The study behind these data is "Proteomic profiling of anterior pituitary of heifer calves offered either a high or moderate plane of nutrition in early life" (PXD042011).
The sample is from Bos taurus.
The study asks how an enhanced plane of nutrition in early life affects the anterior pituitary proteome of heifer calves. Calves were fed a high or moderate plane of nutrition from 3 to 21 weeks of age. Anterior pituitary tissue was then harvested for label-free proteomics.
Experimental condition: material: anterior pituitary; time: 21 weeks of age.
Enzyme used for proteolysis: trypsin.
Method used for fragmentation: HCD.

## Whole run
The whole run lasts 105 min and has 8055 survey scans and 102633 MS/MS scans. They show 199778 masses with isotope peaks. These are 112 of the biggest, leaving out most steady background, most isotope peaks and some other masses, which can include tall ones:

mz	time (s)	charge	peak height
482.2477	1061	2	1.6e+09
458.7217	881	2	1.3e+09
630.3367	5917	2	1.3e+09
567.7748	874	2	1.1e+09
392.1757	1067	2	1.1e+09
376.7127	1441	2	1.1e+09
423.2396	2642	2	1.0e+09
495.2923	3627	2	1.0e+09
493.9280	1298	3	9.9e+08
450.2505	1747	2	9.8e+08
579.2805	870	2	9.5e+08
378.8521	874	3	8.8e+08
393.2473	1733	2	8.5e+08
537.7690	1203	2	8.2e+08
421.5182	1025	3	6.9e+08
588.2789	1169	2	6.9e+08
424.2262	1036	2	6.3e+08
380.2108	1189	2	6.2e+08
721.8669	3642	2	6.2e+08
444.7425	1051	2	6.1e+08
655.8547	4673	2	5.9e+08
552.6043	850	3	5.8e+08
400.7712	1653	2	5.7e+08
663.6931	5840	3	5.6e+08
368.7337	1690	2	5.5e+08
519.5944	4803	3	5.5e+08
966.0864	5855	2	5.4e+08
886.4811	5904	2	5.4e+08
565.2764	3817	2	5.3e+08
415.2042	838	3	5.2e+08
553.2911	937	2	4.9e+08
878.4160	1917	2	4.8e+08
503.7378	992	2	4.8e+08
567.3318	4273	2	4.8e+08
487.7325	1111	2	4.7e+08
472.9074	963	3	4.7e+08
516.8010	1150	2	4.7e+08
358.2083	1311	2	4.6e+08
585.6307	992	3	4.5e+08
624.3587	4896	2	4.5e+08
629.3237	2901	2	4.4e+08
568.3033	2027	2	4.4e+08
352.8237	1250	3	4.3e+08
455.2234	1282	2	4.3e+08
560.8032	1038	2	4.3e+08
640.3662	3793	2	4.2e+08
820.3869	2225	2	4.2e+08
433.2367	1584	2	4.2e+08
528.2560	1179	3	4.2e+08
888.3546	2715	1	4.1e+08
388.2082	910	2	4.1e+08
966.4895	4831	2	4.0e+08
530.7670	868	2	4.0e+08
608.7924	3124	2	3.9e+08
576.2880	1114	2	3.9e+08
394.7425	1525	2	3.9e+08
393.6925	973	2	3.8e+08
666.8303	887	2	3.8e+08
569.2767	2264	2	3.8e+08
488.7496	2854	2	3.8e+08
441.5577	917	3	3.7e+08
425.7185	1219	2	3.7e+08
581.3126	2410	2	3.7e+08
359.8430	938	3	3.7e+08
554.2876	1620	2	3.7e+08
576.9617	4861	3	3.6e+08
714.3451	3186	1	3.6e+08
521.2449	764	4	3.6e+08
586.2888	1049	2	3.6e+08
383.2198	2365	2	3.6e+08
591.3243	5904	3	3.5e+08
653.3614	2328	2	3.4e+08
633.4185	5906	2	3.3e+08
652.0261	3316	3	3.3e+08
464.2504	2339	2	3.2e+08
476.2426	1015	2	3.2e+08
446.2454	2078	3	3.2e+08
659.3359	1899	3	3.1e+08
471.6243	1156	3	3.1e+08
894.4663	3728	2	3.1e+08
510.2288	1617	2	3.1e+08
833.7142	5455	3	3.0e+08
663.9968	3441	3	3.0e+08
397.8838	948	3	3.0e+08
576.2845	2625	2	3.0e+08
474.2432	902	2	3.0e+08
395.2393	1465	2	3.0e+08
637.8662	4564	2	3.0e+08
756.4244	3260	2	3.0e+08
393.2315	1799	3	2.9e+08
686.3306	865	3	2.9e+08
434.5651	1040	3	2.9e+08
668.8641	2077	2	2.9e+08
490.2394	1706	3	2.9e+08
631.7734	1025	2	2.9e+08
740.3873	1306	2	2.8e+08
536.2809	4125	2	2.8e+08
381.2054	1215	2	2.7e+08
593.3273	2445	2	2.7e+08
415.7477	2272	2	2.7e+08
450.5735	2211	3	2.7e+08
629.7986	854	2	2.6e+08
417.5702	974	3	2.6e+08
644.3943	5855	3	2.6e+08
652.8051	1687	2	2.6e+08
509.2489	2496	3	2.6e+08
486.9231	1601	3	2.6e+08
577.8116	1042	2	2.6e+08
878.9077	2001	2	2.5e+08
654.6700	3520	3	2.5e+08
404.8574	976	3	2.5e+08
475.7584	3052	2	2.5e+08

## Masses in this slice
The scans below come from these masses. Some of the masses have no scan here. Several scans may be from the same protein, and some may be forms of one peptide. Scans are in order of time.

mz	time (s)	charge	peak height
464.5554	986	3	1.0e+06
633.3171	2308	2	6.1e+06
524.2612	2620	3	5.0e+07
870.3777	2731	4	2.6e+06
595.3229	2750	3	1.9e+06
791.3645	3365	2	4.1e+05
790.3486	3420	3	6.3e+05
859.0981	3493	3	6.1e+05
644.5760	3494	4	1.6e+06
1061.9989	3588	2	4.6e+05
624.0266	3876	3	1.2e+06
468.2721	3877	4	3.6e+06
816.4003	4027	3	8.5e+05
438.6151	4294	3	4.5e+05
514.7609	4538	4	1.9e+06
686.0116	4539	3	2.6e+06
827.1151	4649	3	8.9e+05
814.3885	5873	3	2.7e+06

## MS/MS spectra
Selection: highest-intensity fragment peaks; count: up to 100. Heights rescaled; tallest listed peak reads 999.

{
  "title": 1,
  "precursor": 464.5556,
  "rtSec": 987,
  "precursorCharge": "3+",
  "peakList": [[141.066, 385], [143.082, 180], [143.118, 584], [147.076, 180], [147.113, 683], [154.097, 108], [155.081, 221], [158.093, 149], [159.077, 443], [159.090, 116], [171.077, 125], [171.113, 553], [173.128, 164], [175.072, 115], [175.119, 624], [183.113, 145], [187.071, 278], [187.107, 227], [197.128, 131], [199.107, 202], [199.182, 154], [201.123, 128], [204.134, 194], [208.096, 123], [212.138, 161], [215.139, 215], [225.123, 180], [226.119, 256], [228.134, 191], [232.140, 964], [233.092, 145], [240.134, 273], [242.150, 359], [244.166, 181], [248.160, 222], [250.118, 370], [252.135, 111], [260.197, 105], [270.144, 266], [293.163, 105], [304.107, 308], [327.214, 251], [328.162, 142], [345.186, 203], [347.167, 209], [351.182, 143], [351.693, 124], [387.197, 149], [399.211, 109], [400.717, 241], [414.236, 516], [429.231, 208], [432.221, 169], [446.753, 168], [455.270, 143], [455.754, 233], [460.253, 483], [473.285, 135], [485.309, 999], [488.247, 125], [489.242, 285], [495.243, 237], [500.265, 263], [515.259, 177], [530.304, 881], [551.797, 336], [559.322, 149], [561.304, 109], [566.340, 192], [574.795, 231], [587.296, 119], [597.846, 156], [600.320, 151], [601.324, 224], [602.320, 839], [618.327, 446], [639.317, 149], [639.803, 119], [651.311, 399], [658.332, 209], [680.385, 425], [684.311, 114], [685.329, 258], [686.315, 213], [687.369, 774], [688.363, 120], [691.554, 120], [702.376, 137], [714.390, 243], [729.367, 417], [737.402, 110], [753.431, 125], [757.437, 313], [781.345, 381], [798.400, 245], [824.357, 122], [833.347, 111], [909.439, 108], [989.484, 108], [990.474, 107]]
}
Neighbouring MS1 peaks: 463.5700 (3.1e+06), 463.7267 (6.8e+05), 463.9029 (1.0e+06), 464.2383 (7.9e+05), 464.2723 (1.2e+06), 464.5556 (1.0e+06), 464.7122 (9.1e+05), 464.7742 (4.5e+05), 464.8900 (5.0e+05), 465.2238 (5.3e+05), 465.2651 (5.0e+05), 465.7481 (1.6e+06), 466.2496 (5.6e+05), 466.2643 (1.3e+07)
Best candidate: LC[+57.0215]RDC[+57.0215]QVIDGR (0.90)
Peak identities: y(1)-NH3 158.093 | y(1) 175.119 | y(2) 232.140 | y(3) 347.167 | y(4) 460.253 | y(5) 559.322 | b(6) 833.347

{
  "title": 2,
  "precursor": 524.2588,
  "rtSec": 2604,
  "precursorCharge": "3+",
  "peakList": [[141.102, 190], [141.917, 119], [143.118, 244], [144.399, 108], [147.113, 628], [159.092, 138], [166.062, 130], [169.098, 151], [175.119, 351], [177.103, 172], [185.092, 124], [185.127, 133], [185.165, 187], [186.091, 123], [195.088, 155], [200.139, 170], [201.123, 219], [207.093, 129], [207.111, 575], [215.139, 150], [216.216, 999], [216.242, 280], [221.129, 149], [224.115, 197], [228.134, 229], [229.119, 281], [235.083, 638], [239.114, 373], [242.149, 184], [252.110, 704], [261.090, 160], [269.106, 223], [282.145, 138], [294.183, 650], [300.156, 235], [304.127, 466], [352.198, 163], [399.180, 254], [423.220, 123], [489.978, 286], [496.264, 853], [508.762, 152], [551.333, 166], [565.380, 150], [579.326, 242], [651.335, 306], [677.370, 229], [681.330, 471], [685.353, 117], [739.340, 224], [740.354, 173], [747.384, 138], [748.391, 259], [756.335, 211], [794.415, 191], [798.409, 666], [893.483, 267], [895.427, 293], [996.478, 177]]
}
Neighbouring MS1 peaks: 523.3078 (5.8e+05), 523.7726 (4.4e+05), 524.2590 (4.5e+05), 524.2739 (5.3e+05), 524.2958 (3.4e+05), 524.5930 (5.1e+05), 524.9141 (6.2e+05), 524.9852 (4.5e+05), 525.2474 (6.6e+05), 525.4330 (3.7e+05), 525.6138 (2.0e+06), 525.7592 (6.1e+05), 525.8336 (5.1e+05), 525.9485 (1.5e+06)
Best candidate: GALDAFTGVQDPHSR (0.90)
Peak identities: y(1) 175.119 | b(3) 242.149 | y(4) 496.264 | y(6) 739.340 | y(8) 895.427 | y(9) 996.478

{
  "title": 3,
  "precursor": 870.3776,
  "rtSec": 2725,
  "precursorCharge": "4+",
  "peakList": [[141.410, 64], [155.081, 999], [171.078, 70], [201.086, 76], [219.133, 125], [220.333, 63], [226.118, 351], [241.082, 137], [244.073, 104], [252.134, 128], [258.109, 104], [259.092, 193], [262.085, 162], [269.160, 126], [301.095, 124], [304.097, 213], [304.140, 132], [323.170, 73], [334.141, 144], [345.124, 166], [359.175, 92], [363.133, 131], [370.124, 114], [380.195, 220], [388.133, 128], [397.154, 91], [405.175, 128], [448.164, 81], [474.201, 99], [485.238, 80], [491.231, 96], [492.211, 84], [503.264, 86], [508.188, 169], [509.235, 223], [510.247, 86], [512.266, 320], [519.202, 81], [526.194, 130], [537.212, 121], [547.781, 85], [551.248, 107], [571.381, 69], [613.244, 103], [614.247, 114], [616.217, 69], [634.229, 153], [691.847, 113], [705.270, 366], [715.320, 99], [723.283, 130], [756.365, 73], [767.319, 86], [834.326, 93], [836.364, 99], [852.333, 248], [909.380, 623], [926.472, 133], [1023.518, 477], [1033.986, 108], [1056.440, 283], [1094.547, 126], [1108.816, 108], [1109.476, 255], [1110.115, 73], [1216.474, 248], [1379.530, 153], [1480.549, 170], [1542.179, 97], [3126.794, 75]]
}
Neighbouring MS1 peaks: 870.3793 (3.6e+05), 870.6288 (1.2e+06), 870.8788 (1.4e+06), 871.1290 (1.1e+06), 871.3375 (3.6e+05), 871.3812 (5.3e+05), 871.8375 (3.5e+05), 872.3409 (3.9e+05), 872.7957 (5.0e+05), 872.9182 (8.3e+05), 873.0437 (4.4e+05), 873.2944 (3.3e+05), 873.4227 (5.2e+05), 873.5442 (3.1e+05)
Best candidate: GPPQEEEEEEEEEEAAKEDAEAPGLRDHESL (0.90)
Peak identities: b(2) 155.081 | y(2) 219.133 | APG internal 226.118 | b(3) 252.134 | PPQ internal 323.170 | EEE-H2O internal 370.124 | b(4) 380.195 | EEE internal 388.133 | y(4) 485.238 | b(5)-H2O 491.231 | b(5)-NH3 492.211 | y(9)-H2O 2+ 503.264 | b(5) 509.235 | y(9) 2+ 512.266 | y(10) 2+ 547.781 | PQEEE internal 613.244 | y(6) 756.365 | b(7) 767.319 | y(8) 926.472 | y(9) 1023.518 | y(19) 2+ 1033.986 | y(10) 1094.547 | y(29) 3+ 1108.816
Probably co-isolated: C[+57.0215]TTYC[+57.0215]FPC[+57.0215]TSDMAK, 2+, precursor 871.34. Ions: b(2) 262.085 | b(3) 363.133 | b(4) 526.194 | y(5) 551.248 | y(8) 909.380 | y(10) 1216.474

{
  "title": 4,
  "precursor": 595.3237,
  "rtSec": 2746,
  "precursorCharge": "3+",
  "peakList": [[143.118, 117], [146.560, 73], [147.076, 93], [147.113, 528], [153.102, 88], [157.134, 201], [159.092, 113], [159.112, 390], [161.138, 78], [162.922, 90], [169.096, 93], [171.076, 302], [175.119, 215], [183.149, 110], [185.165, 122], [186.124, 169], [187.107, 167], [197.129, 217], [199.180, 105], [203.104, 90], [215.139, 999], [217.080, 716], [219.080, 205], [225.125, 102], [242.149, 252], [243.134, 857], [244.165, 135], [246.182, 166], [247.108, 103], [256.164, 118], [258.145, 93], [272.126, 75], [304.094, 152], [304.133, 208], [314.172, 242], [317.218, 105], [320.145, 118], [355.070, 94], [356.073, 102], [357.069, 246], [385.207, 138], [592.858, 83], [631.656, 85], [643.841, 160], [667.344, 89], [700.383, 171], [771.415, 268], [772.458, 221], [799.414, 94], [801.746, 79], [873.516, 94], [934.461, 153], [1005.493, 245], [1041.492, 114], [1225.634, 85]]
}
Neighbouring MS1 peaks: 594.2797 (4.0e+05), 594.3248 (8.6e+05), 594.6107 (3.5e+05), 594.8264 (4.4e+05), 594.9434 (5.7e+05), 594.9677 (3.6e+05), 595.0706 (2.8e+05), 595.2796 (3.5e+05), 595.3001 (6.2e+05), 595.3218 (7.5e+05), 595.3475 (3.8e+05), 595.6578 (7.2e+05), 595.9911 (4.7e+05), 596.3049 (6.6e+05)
Best candidate: LEAAIADAEQRGELAVK (0.99)
Peak identities: y(1) 147.113 | y(3) 2+ 159.112 | a(2) 215.139 | b(2)-H2O 225.125 | b(2) 243.134 | y(2) 246.182 | AAI internal 256.164 | EAA internal 272.126 | b(3) 314.172 | y(3) 317.218 | b(4) 385.207 | y(12) 2+ 643.841 | y(13) 2+ 700.383 | y(15) 2+ 771.415 | y(7) 772.458 | b(12) 1225.634

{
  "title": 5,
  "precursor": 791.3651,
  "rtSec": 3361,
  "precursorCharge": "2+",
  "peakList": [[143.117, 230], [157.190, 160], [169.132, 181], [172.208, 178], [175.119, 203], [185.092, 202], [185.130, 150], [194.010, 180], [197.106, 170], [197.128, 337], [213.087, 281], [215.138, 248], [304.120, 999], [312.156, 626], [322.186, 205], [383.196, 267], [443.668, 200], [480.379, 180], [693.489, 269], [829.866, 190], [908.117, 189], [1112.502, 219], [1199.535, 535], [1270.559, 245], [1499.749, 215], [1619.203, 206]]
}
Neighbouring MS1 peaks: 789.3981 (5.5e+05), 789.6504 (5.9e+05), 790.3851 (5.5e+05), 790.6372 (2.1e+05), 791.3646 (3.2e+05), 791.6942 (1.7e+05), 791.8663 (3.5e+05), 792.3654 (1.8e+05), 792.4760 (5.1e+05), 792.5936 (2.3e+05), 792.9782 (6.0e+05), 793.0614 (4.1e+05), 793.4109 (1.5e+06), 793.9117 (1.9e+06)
Best candidate: DPVASTSNLDMEFR (0.90)
Peak identities: y(1) 175.119 | a(2) 185.092 | b(2) 213.087 | b(3) 312.156 | y(2) 322.186 | b(4) 383.196 | y(9) 1112.502 | y(10) 1199.535 | y(11) 1270.559

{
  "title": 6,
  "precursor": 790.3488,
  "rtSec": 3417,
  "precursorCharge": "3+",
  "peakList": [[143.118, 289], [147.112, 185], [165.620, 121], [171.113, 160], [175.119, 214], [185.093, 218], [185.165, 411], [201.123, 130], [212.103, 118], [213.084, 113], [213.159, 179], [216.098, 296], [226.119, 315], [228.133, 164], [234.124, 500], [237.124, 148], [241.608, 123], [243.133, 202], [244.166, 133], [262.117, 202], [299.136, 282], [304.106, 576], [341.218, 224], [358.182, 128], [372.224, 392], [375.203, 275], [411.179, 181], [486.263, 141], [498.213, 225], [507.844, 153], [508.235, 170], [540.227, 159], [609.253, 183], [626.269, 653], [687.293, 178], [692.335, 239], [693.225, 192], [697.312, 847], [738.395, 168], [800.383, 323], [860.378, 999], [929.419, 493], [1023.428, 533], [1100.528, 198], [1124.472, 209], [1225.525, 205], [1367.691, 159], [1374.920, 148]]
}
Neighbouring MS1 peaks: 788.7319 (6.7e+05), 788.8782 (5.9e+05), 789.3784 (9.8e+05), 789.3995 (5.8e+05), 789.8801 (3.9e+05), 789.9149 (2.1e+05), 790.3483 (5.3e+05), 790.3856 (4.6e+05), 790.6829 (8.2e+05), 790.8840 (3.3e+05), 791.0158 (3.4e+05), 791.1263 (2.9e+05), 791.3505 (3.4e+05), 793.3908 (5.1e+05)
Best candidate: C[+57.0215]LHEFIESQTTYYAQC[+57.0215]YR (0.99)
Peak identities: y(1) 175.119 | SQ internal 216.098 | IE internal 243.133 | b(3) 411.179 | y(3) 498.213 | b(4) 540.227 | y(4)-NH3 609.253 | y(4) 626.269 | b(5) 687.293 | y(5) 697.312 | b(6) 800.383 | y(6) 860.378 | b(7) 929.419 | y(7) 1023.428 | y(8) 1124.472 | y(9) 1225.525

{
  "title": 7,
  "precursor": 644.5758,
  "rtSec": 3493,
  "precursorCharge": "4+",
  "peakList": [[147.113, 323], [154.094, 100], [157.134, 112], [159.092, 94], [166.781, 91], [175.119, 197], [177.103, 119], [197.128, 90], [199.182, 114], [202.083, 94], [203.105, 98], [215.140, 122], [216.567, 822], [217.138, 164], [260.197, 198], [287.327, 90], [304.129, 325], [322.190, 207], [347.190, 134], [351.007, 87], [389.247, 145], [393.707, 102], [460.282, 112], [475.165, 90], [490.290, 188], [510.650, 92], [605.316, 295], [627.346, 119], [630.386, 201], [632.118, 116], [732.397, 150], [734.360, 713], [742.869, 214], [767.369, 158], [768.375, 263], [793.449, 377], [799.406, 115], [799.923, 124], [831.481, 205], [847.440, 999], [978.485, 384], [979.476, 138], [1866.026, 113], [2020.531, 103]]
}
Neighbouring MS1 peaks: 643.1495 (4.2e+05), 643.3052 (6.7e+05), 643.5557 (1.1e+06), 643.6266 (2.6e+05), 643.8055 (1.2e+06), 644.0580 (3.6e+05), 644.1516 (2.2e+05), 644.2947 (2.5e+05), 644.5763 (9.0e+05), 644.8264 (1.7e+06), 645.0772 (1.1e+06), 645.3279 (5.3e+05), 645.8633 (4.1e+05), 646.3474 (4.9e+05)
Best candidate: KWRVENQENVSNLMIEDTELK (0.90)
Peak identities: y(1) 147.113 | imm W 159.092 | y(2) 260.197 | EDTE internal 475.165 | y(4) 490.290 | y(5) 605.316 | y(6) 734.360 | b(12) 2+ 742.869 | b(13) 2+ 799.406 | y(7) 847.440 | y(8) 978.485

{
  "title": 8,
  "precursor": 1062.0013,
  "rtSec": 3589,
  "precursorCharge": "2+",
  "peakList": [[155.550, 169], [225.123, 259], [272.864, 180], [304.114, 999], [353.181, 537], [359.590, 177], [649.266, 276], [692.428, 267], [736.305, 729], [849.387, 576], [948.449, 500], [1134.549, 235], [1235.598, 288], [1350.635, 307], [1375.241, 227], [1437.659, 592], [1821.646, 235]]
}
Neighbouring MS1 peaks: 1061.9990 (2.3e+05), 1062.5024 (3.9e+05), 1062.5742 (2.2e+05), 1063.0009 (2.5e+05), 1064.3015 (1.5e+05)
Best candidate: ELQSEVSDTSVVLSMDNNR (0.90)
Peak identities: b(2)-H2O 225.123 | SDT internal 304.114 | b(3)-H2O 353.181 | y(5) 649.266 | y(6) 736.305 | y(7) 849.387 | y(8) 948.449 | y(10) 1134.549 | y(11) 1235.598 | y(12) 1350.635 | y(13) 1437.659

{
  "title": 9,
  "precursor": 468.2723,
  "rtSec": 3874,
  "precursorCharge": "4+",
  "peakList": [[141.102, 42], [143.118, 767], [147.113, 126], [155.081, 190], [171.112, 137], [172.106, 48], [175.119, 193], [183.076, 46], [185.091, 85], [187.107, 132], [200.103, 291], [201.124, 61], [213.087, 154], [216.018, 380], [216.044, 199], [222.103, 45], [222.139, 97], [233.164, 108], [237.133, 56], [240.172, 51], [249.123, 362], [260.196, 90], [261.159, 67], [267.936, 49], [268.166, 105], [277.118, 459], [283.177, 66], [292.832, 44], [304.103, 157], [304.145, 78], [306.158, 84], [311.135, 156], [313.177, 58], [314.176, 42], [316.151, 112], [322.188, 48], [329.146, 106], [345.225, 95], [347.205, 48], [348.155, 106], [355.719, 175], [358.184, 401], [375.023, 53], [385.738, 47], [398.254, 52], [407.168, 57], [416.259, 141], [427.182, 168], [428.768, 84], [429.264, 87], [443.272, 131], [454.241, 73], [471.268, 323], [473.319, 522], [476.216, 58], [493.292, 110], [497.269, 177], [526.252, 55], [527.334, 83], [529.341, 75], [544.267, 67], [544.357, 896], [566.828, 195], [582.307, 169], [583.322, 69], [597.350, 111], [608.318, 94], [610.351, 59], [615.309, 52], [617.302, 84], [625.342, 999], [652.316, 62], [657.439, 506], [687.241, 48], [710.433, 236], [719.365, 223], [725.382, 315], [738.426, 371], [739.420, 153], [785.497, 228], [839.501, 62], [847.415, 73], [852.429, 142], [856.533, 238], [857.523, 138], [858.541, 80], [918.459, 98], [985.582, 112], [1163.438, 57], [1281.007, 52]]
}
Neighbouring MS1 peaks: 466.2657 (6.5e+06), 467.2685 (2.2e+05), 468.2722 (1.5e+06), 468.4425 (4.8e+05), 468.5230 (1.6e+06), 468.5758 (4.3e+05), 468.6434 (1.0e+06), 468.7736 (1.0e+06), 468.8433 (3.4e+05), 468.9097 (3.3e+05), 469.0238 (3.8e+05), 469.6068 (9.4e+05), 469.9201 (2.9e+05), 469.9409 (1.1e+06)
Best candidate: SNRLPGIFEAQIAGLRK (0.99)
Peak identities: y(1) 147.113 | LPG internal 268.166 | EAQ-H2O internal 311.135 | b(6) 2+ 313.177 | EAQ internal 329.146 | FEA internal 348.155 | b(3) 358.184 | AGLR internal 398.254 | y(8) 2+ 428.768 | a(4) 443.272 | b(4)-NH3 454.241 | b(4) 471.268 | y(4) 473.319 | FEAQ internal 476.216 | y(9) 2+ 493.292 | y(5)-NH3 527.334 | y(5) 544.357 | y(10) 2+ 566.828 | a(6) 597.350 | b(6)-NH3 608.318 | b(6) 625.342 | y(6) 657.439 | a(7) 710.433 | b(7) 738.426 | y(7) 785.497 | y(8)-NH3 839.501 | y(8) 856.533 | y(9) 985.582

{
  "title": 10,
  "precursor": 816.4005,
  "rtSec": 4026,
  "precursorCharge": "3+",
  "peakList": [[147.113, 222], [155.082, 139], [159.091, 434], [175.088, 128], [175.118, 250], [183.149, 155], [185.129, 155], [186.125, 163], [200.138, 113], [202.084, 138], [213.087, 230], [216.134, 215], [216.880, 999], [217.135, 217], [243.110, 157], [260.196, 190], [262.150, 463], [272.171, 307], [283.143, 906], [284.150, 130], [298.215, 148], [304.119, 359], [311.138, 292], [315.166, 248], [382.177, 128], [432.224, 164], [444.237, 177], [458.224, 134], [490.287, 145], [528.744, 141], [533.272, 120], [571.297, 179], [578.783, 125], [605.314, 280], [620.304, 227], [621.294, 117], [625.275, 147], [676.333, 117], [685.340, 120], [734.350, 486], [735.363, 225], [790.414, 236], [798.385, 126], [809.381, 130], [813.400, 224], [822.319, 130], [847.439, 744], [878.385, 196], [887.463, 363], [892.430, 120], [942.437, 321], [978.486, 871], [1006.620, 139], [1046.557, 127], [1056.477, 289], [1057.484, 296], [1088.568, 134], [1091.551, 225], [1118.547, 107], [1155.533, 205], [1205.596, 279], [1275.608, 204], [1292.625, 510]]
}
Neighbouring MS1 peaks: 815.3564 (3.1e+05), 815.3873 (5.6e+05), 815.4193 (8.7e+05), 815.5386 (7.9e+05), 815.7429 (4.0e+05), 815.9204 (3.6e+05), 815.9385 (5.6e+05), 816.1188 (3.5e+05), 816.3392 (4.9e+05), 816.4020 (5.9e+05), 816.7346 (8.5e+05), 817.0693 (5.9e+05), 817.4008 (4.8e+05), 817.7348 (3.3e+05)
Compared with scan 7, the neutral mass is about 128.09 Da lighter. The peaks in common include that scan's y(1), y(2), y(4), y(5), y(6), y(7) and y(8). Moved by the same mass, divided by the ion's charge: that scan's b(13) 2+ to 735.363 (b(12) 2+ here).
Best candidate: WRVENQENVSNLMIEDTELK (0.99)
Peak identities: y(1) 147.113 | imm W 159.091 | NQ internal 243.110 | y(2) 260.196 | SNL internal 315.166 | y(4) 490.287 | b(8) 2+ 528.744 | b(4) 571.297 | y(5) 605.314 | b(5) 685.340 | y(6) 734.350 | b(12) 2+ 735.363 | y(14)-NH3 2+ 809.381 | b(6) 813.400 | y(7) 847.439 | b(7) 942.437 | y(8) 978.486 | b(8) 1056.477 | b(8) M+1 1057.484 | y(9) 1091.551 | b(9) 1155.533 | y(10) 1205.596 | y(11)-NH3 1275.608 | y(11) 1292.625

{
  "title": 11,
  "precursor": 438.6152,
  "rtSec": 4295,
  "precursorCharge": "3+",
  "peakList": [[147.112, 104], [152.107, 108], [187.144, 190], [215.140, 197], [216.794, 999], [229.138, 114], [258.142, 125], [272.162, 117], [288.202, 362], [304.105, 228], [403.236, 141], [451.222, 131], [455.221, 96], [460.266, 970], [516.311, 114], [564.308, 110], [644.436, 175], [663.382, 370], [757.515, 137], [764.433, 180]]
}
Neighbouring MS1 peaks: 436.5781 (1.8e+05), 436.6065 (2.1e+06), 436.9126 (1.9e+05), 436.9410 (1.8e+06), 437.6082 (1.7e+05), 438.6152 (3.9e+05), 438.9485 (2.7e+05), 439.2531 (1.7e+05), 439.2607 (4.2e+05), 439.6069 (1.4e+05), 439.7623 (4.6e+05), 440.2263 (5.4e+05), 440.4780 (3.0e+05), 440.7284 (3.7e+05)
Best candidate: RFVGPLGTIIIK (0.90)
Peak identities: y(1) 147.112 | y(3) 2+ 187.144 | LGT internal 272.162 | b(4) 460.266 | y(6) 644.436 | y(7) 757.515

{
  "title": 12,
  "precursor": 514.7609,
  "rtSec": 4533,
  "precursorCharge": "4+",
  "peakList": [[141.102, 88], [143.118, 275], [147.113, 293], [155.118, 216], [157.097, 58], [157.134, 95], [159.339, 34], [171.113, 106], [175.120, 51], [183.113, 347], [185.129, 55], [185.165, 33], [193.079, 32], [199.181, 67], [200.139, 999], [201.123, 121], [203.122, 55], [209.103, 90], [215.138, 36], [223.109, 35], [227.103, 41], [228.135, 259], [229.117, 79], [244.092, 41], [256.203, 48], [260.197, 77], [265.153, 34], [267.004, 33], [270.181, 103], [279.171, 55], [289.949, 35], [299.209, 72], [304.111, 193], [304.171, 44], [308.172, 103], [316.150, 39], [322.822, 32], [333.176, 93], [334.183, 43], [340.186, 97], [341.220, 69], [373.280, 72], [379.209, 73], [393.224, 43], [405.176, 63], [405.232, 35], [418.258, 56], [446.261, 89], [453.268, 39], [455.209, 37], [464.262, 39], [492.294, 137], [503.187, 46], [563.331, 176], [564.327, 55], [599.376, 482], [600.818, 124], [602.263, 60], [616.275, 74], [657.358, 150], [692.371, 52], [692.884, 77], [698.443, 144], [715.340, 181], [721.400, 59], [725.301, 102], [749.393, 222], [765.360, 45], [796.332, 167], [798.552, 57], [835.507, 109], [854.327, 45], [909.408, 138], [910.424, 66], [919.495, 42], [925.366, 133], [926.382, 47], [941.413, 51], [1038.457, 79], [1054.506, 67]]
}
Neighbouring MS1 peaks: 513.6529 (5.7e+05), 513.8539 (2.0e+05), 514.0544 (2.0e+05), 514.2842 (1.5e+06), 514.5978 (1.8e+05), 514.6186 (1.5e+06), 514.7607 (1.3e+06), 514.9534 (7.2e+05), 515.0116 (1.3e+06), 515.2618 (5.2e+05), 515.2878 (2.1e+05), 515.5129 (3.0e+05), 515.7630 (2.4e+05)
Best candidate: VAHALAEGLGVIAC[+305.0682]IGEK (0.90)
Peak identities: a(2) 143.118 | y(1) 147.113 | b(2) 171.113 | GLG internal 228.135 | LGV internal 270.181 | b(3) 308.172 | y(3)-NH3 316.150 | y(3) 333.176 | GVIA internal 341.220 | b(4) 379.209 | AHAL internal 393.224 | y(4) 446.261 | b(5) 492.294 | b(6) 563.331 | b(7) 692.371 | a(8) 721.400 | b(8) 749.393 | b(10) 919.495 | y(6) 925.366 | y(7) 1038.457

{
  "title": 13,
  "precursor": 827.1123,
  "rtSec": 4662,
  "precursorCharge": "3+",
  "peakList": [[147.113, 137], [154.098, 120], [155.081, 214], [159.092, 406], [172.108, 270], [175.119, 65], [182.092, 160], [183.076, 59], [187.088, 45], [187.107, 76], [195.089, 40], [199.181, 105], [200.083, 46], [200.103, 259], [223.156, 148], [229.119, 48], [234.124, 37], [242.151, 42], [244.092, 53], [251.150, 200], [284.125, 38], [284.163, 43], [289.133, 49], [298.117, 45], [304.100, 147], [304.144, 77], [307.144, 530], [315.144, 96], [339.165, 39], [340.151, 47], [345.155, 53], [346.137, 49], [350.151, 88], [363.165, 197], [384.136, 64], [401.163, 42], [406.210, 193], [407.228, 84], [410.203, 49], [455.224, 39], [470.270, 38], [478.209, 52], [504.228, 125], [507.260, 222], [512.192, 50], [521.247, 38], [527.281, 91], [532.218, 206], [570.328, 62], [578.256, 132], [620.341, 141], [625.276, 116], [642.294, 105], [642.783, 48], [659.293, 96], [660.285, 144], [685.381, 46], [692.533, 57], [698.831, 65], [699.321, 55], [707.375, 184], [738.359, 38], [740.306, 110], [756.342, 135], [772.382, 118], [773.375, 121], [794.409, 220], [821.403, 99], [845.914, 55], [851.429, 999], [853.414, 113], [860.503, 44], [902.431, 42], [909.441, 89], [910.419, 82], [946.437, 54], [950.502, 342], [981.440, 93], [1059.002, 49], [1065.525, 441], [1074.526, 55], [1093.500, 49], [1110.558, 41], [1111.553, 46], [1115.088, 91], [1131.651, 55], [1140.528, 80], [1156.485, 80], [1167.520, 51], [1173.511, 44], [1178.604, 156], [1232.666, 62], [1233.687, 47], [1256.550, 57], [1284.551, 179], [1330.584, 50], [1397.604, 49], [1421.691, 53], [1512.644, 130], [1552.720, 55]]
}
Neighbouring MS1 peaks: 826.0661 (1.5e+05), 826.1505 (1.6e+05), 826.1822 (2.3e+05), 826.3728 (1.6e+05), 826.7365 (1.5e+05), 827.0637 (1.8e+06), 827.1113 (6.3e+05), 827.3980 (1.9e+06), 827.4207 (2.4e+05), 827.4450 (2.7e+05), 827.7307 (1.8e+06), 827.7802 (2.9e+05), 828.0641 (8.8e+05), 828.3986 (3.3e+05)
Best candidate: HLGAAERDFIHTASINFLTPLR (0.60)
Peak identities: y(1) 175.119 | a(2) 223.156 | b(2) 251.150 | y(12) 2+ 685.381 | y(7) 860.503 | b(10) 1110.558 | b(10) M+1 1111.553 | y(20) 2+ 1115.088 | y(10) 1131.651
Probably co-isolated: QAYWQIHMDQLDVGSSLTVC[+57.0215]K, 3+, precursor 827.06. Ions: y(1) 147.113 | b(2) 200.103 | y(2) 307.144 | b(3) 363.165 | y(3) 406.210 | y(4) 507.260 | y(5) 620.341 | y(6) 707.375 | y(7) 794.409 | y(8) 851.429 | y(9) 950.502 | y(10) 1065.525 | b(9) 1173.511 | y(11) 1178.604 | y(13) 1421.691

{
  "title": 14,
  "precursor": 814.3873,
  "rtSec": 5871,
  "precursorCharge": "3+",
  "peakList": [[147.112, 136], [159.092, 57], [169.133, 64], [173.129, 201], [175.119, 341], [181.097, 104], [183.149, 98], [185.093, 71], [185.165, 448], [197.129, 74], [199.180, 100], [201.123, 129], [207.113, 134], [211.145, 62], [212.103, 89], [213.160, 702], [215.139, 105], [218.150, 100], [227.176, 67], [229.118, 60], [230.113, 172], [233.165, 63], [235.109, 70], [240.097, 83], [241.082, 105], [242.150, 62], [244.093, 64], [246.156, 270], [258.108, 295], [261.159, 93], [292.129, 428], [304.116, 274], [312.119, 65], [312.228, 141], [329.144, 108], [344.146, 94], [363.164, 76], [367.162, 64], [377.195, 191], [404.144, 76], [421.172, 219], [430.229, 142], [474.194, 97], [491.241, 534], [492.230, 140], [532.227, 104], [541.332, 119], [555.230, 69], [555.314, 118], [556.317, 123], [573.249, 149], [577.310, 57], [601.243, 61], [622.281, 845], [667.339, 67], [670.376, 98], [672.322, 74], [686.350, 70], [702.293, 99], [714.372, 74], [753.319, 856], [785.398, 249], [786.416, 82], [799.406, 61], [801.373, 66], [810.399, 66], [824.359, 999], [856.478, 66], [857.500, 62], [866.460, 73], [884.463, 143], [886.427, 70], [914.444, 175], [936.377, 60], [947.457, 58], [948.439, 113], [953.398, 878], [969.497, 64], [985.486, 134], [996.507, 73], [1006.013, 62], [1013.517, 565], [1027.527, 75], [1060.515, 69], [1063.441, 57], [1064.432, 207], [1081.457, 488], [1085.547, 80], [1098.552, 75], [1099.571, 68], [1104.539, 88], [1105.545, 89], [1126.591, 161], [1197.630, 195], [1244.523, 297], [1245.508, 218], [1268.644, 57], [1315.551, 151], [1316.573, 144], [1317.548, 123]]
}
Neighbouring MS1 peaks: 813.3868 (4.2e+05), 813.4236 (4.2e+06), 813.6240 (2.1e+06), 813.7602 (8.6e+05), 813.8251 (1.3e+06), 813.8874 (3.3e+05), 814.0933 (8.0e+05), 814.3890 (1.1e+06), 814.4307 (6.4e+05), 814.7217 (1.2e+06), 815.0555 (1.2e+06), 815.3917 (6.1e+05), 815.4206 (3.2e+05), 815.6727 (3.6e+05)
Best candidate: LVVTQEDVELAYQEAMMNMAR (0.99)
Peak identities: VT-CO internal 173.129 | y(1) 175.119 | a(2) 185.165 | VT internal 201.123 | AY-CO internal 207.113 | TQ-H2O internal 212.103 | b(2) 213.160 | VE internal 229.118 | TQ internal 230.113 | AY internal 235.109 | QE-H2O internal 240.097 | y(2) 246.156 | QE internal 258.108 | YQ internal 292.129 | b(3) 312.228 | QEA internal 329.144 | EDV internal 344.146 | AYQ internal 363.164 | y(3) 377.195 | YQE internal 421.172 | y(4) 491.241 | y(9)-H2O 2+ 532.227 | b(5) 541.332 | y(5) 622.281 | b(6) 670.376 | y(6) 753.319 | b(7) 785.398 | y(7) 824.359 | a(8) 856.478 | b(8)-H2O 866.460 | b(8) 884.463 | y(8)-NH3 936.377 | y(8) 953.398 | b(9) 1013.517 | y(9)-H2O 1063.441 | y(9)-NH3 1064.432 | y(9) 1081.457 | b(10) 1126.591 | b(11) 1197.630 | y(10) 1244.523 | y(11) 1315.551

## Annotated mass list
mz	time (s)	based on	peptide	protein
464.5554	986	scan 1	LC[+57.0215]RDC[+57.0215]QVIDGR	TPPP
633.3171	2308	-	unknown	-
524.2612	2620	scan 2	GALDAFTGVQDPHSR	NCF2
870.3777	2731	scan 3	GPPQEEEEEEEEEEAAKEDAEAPGLRDHESL	HDGF
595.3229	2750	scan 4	LEAAIADAEQRGELAVK	KRT7 (or a close relative)
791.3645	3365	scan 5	DPVASTSNLDMEFR	PLTP
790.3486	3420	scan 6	C[+57.0215]LHEFIESQTTYYAQC[+57.0215]YR	SH3GLB2
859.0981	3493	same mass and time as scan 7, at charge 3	KWRVENQENVSNLMIEDTELK	CAP1
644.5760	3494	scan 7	KWRVENQENVSNLMIEDTELK	CAP1
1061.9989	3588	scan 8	ELQSEVSDTSVVLSMDNNR	KRT7 (or a close relative)
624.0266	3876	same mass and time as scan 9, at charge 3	SNRLPGIFEAQIAGLRK	KRT7 (or a close relative)
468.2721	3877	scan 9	SNRLPGIFEAQIAGLRK	KRT7 (or a close relative)
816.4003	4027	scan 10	WRVENQENVSNLMIEDTELK	CAP1
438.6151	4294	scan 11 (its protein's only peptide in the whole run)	RFVGPLGTIIIK	MTMR9 (rests on one peptide)
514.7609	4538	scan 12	VAHALAEGLGVIAC[+305.0682]IGEK	TPI1
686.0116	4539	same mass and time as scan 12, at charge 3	VAHALAEGLGVIAC[+305.0682]IGEK	TPI1
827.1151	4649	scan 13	HLGAAERDFIHTASINFLTPLR (uncertain)	SH3GLB2, if the peptide is right
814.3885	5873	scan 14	LVVTQEDVELAYQEAMMNMAR	SEPHS1

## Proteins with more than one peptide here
- Scans 4, 8 and 9: 3 peptides of Keratin, type II cytoskeletal 7 (KRT7, Q29S21). These scans cover residues 135-151, 236-254 and 333-349 of its 466 residues.
- Scans 7 and 10: 2 peptides of Adenylyl cyclase-associated protein 1 (CAP1, Q3SYV4). These scans cover residues 325-345 of its 472 residues.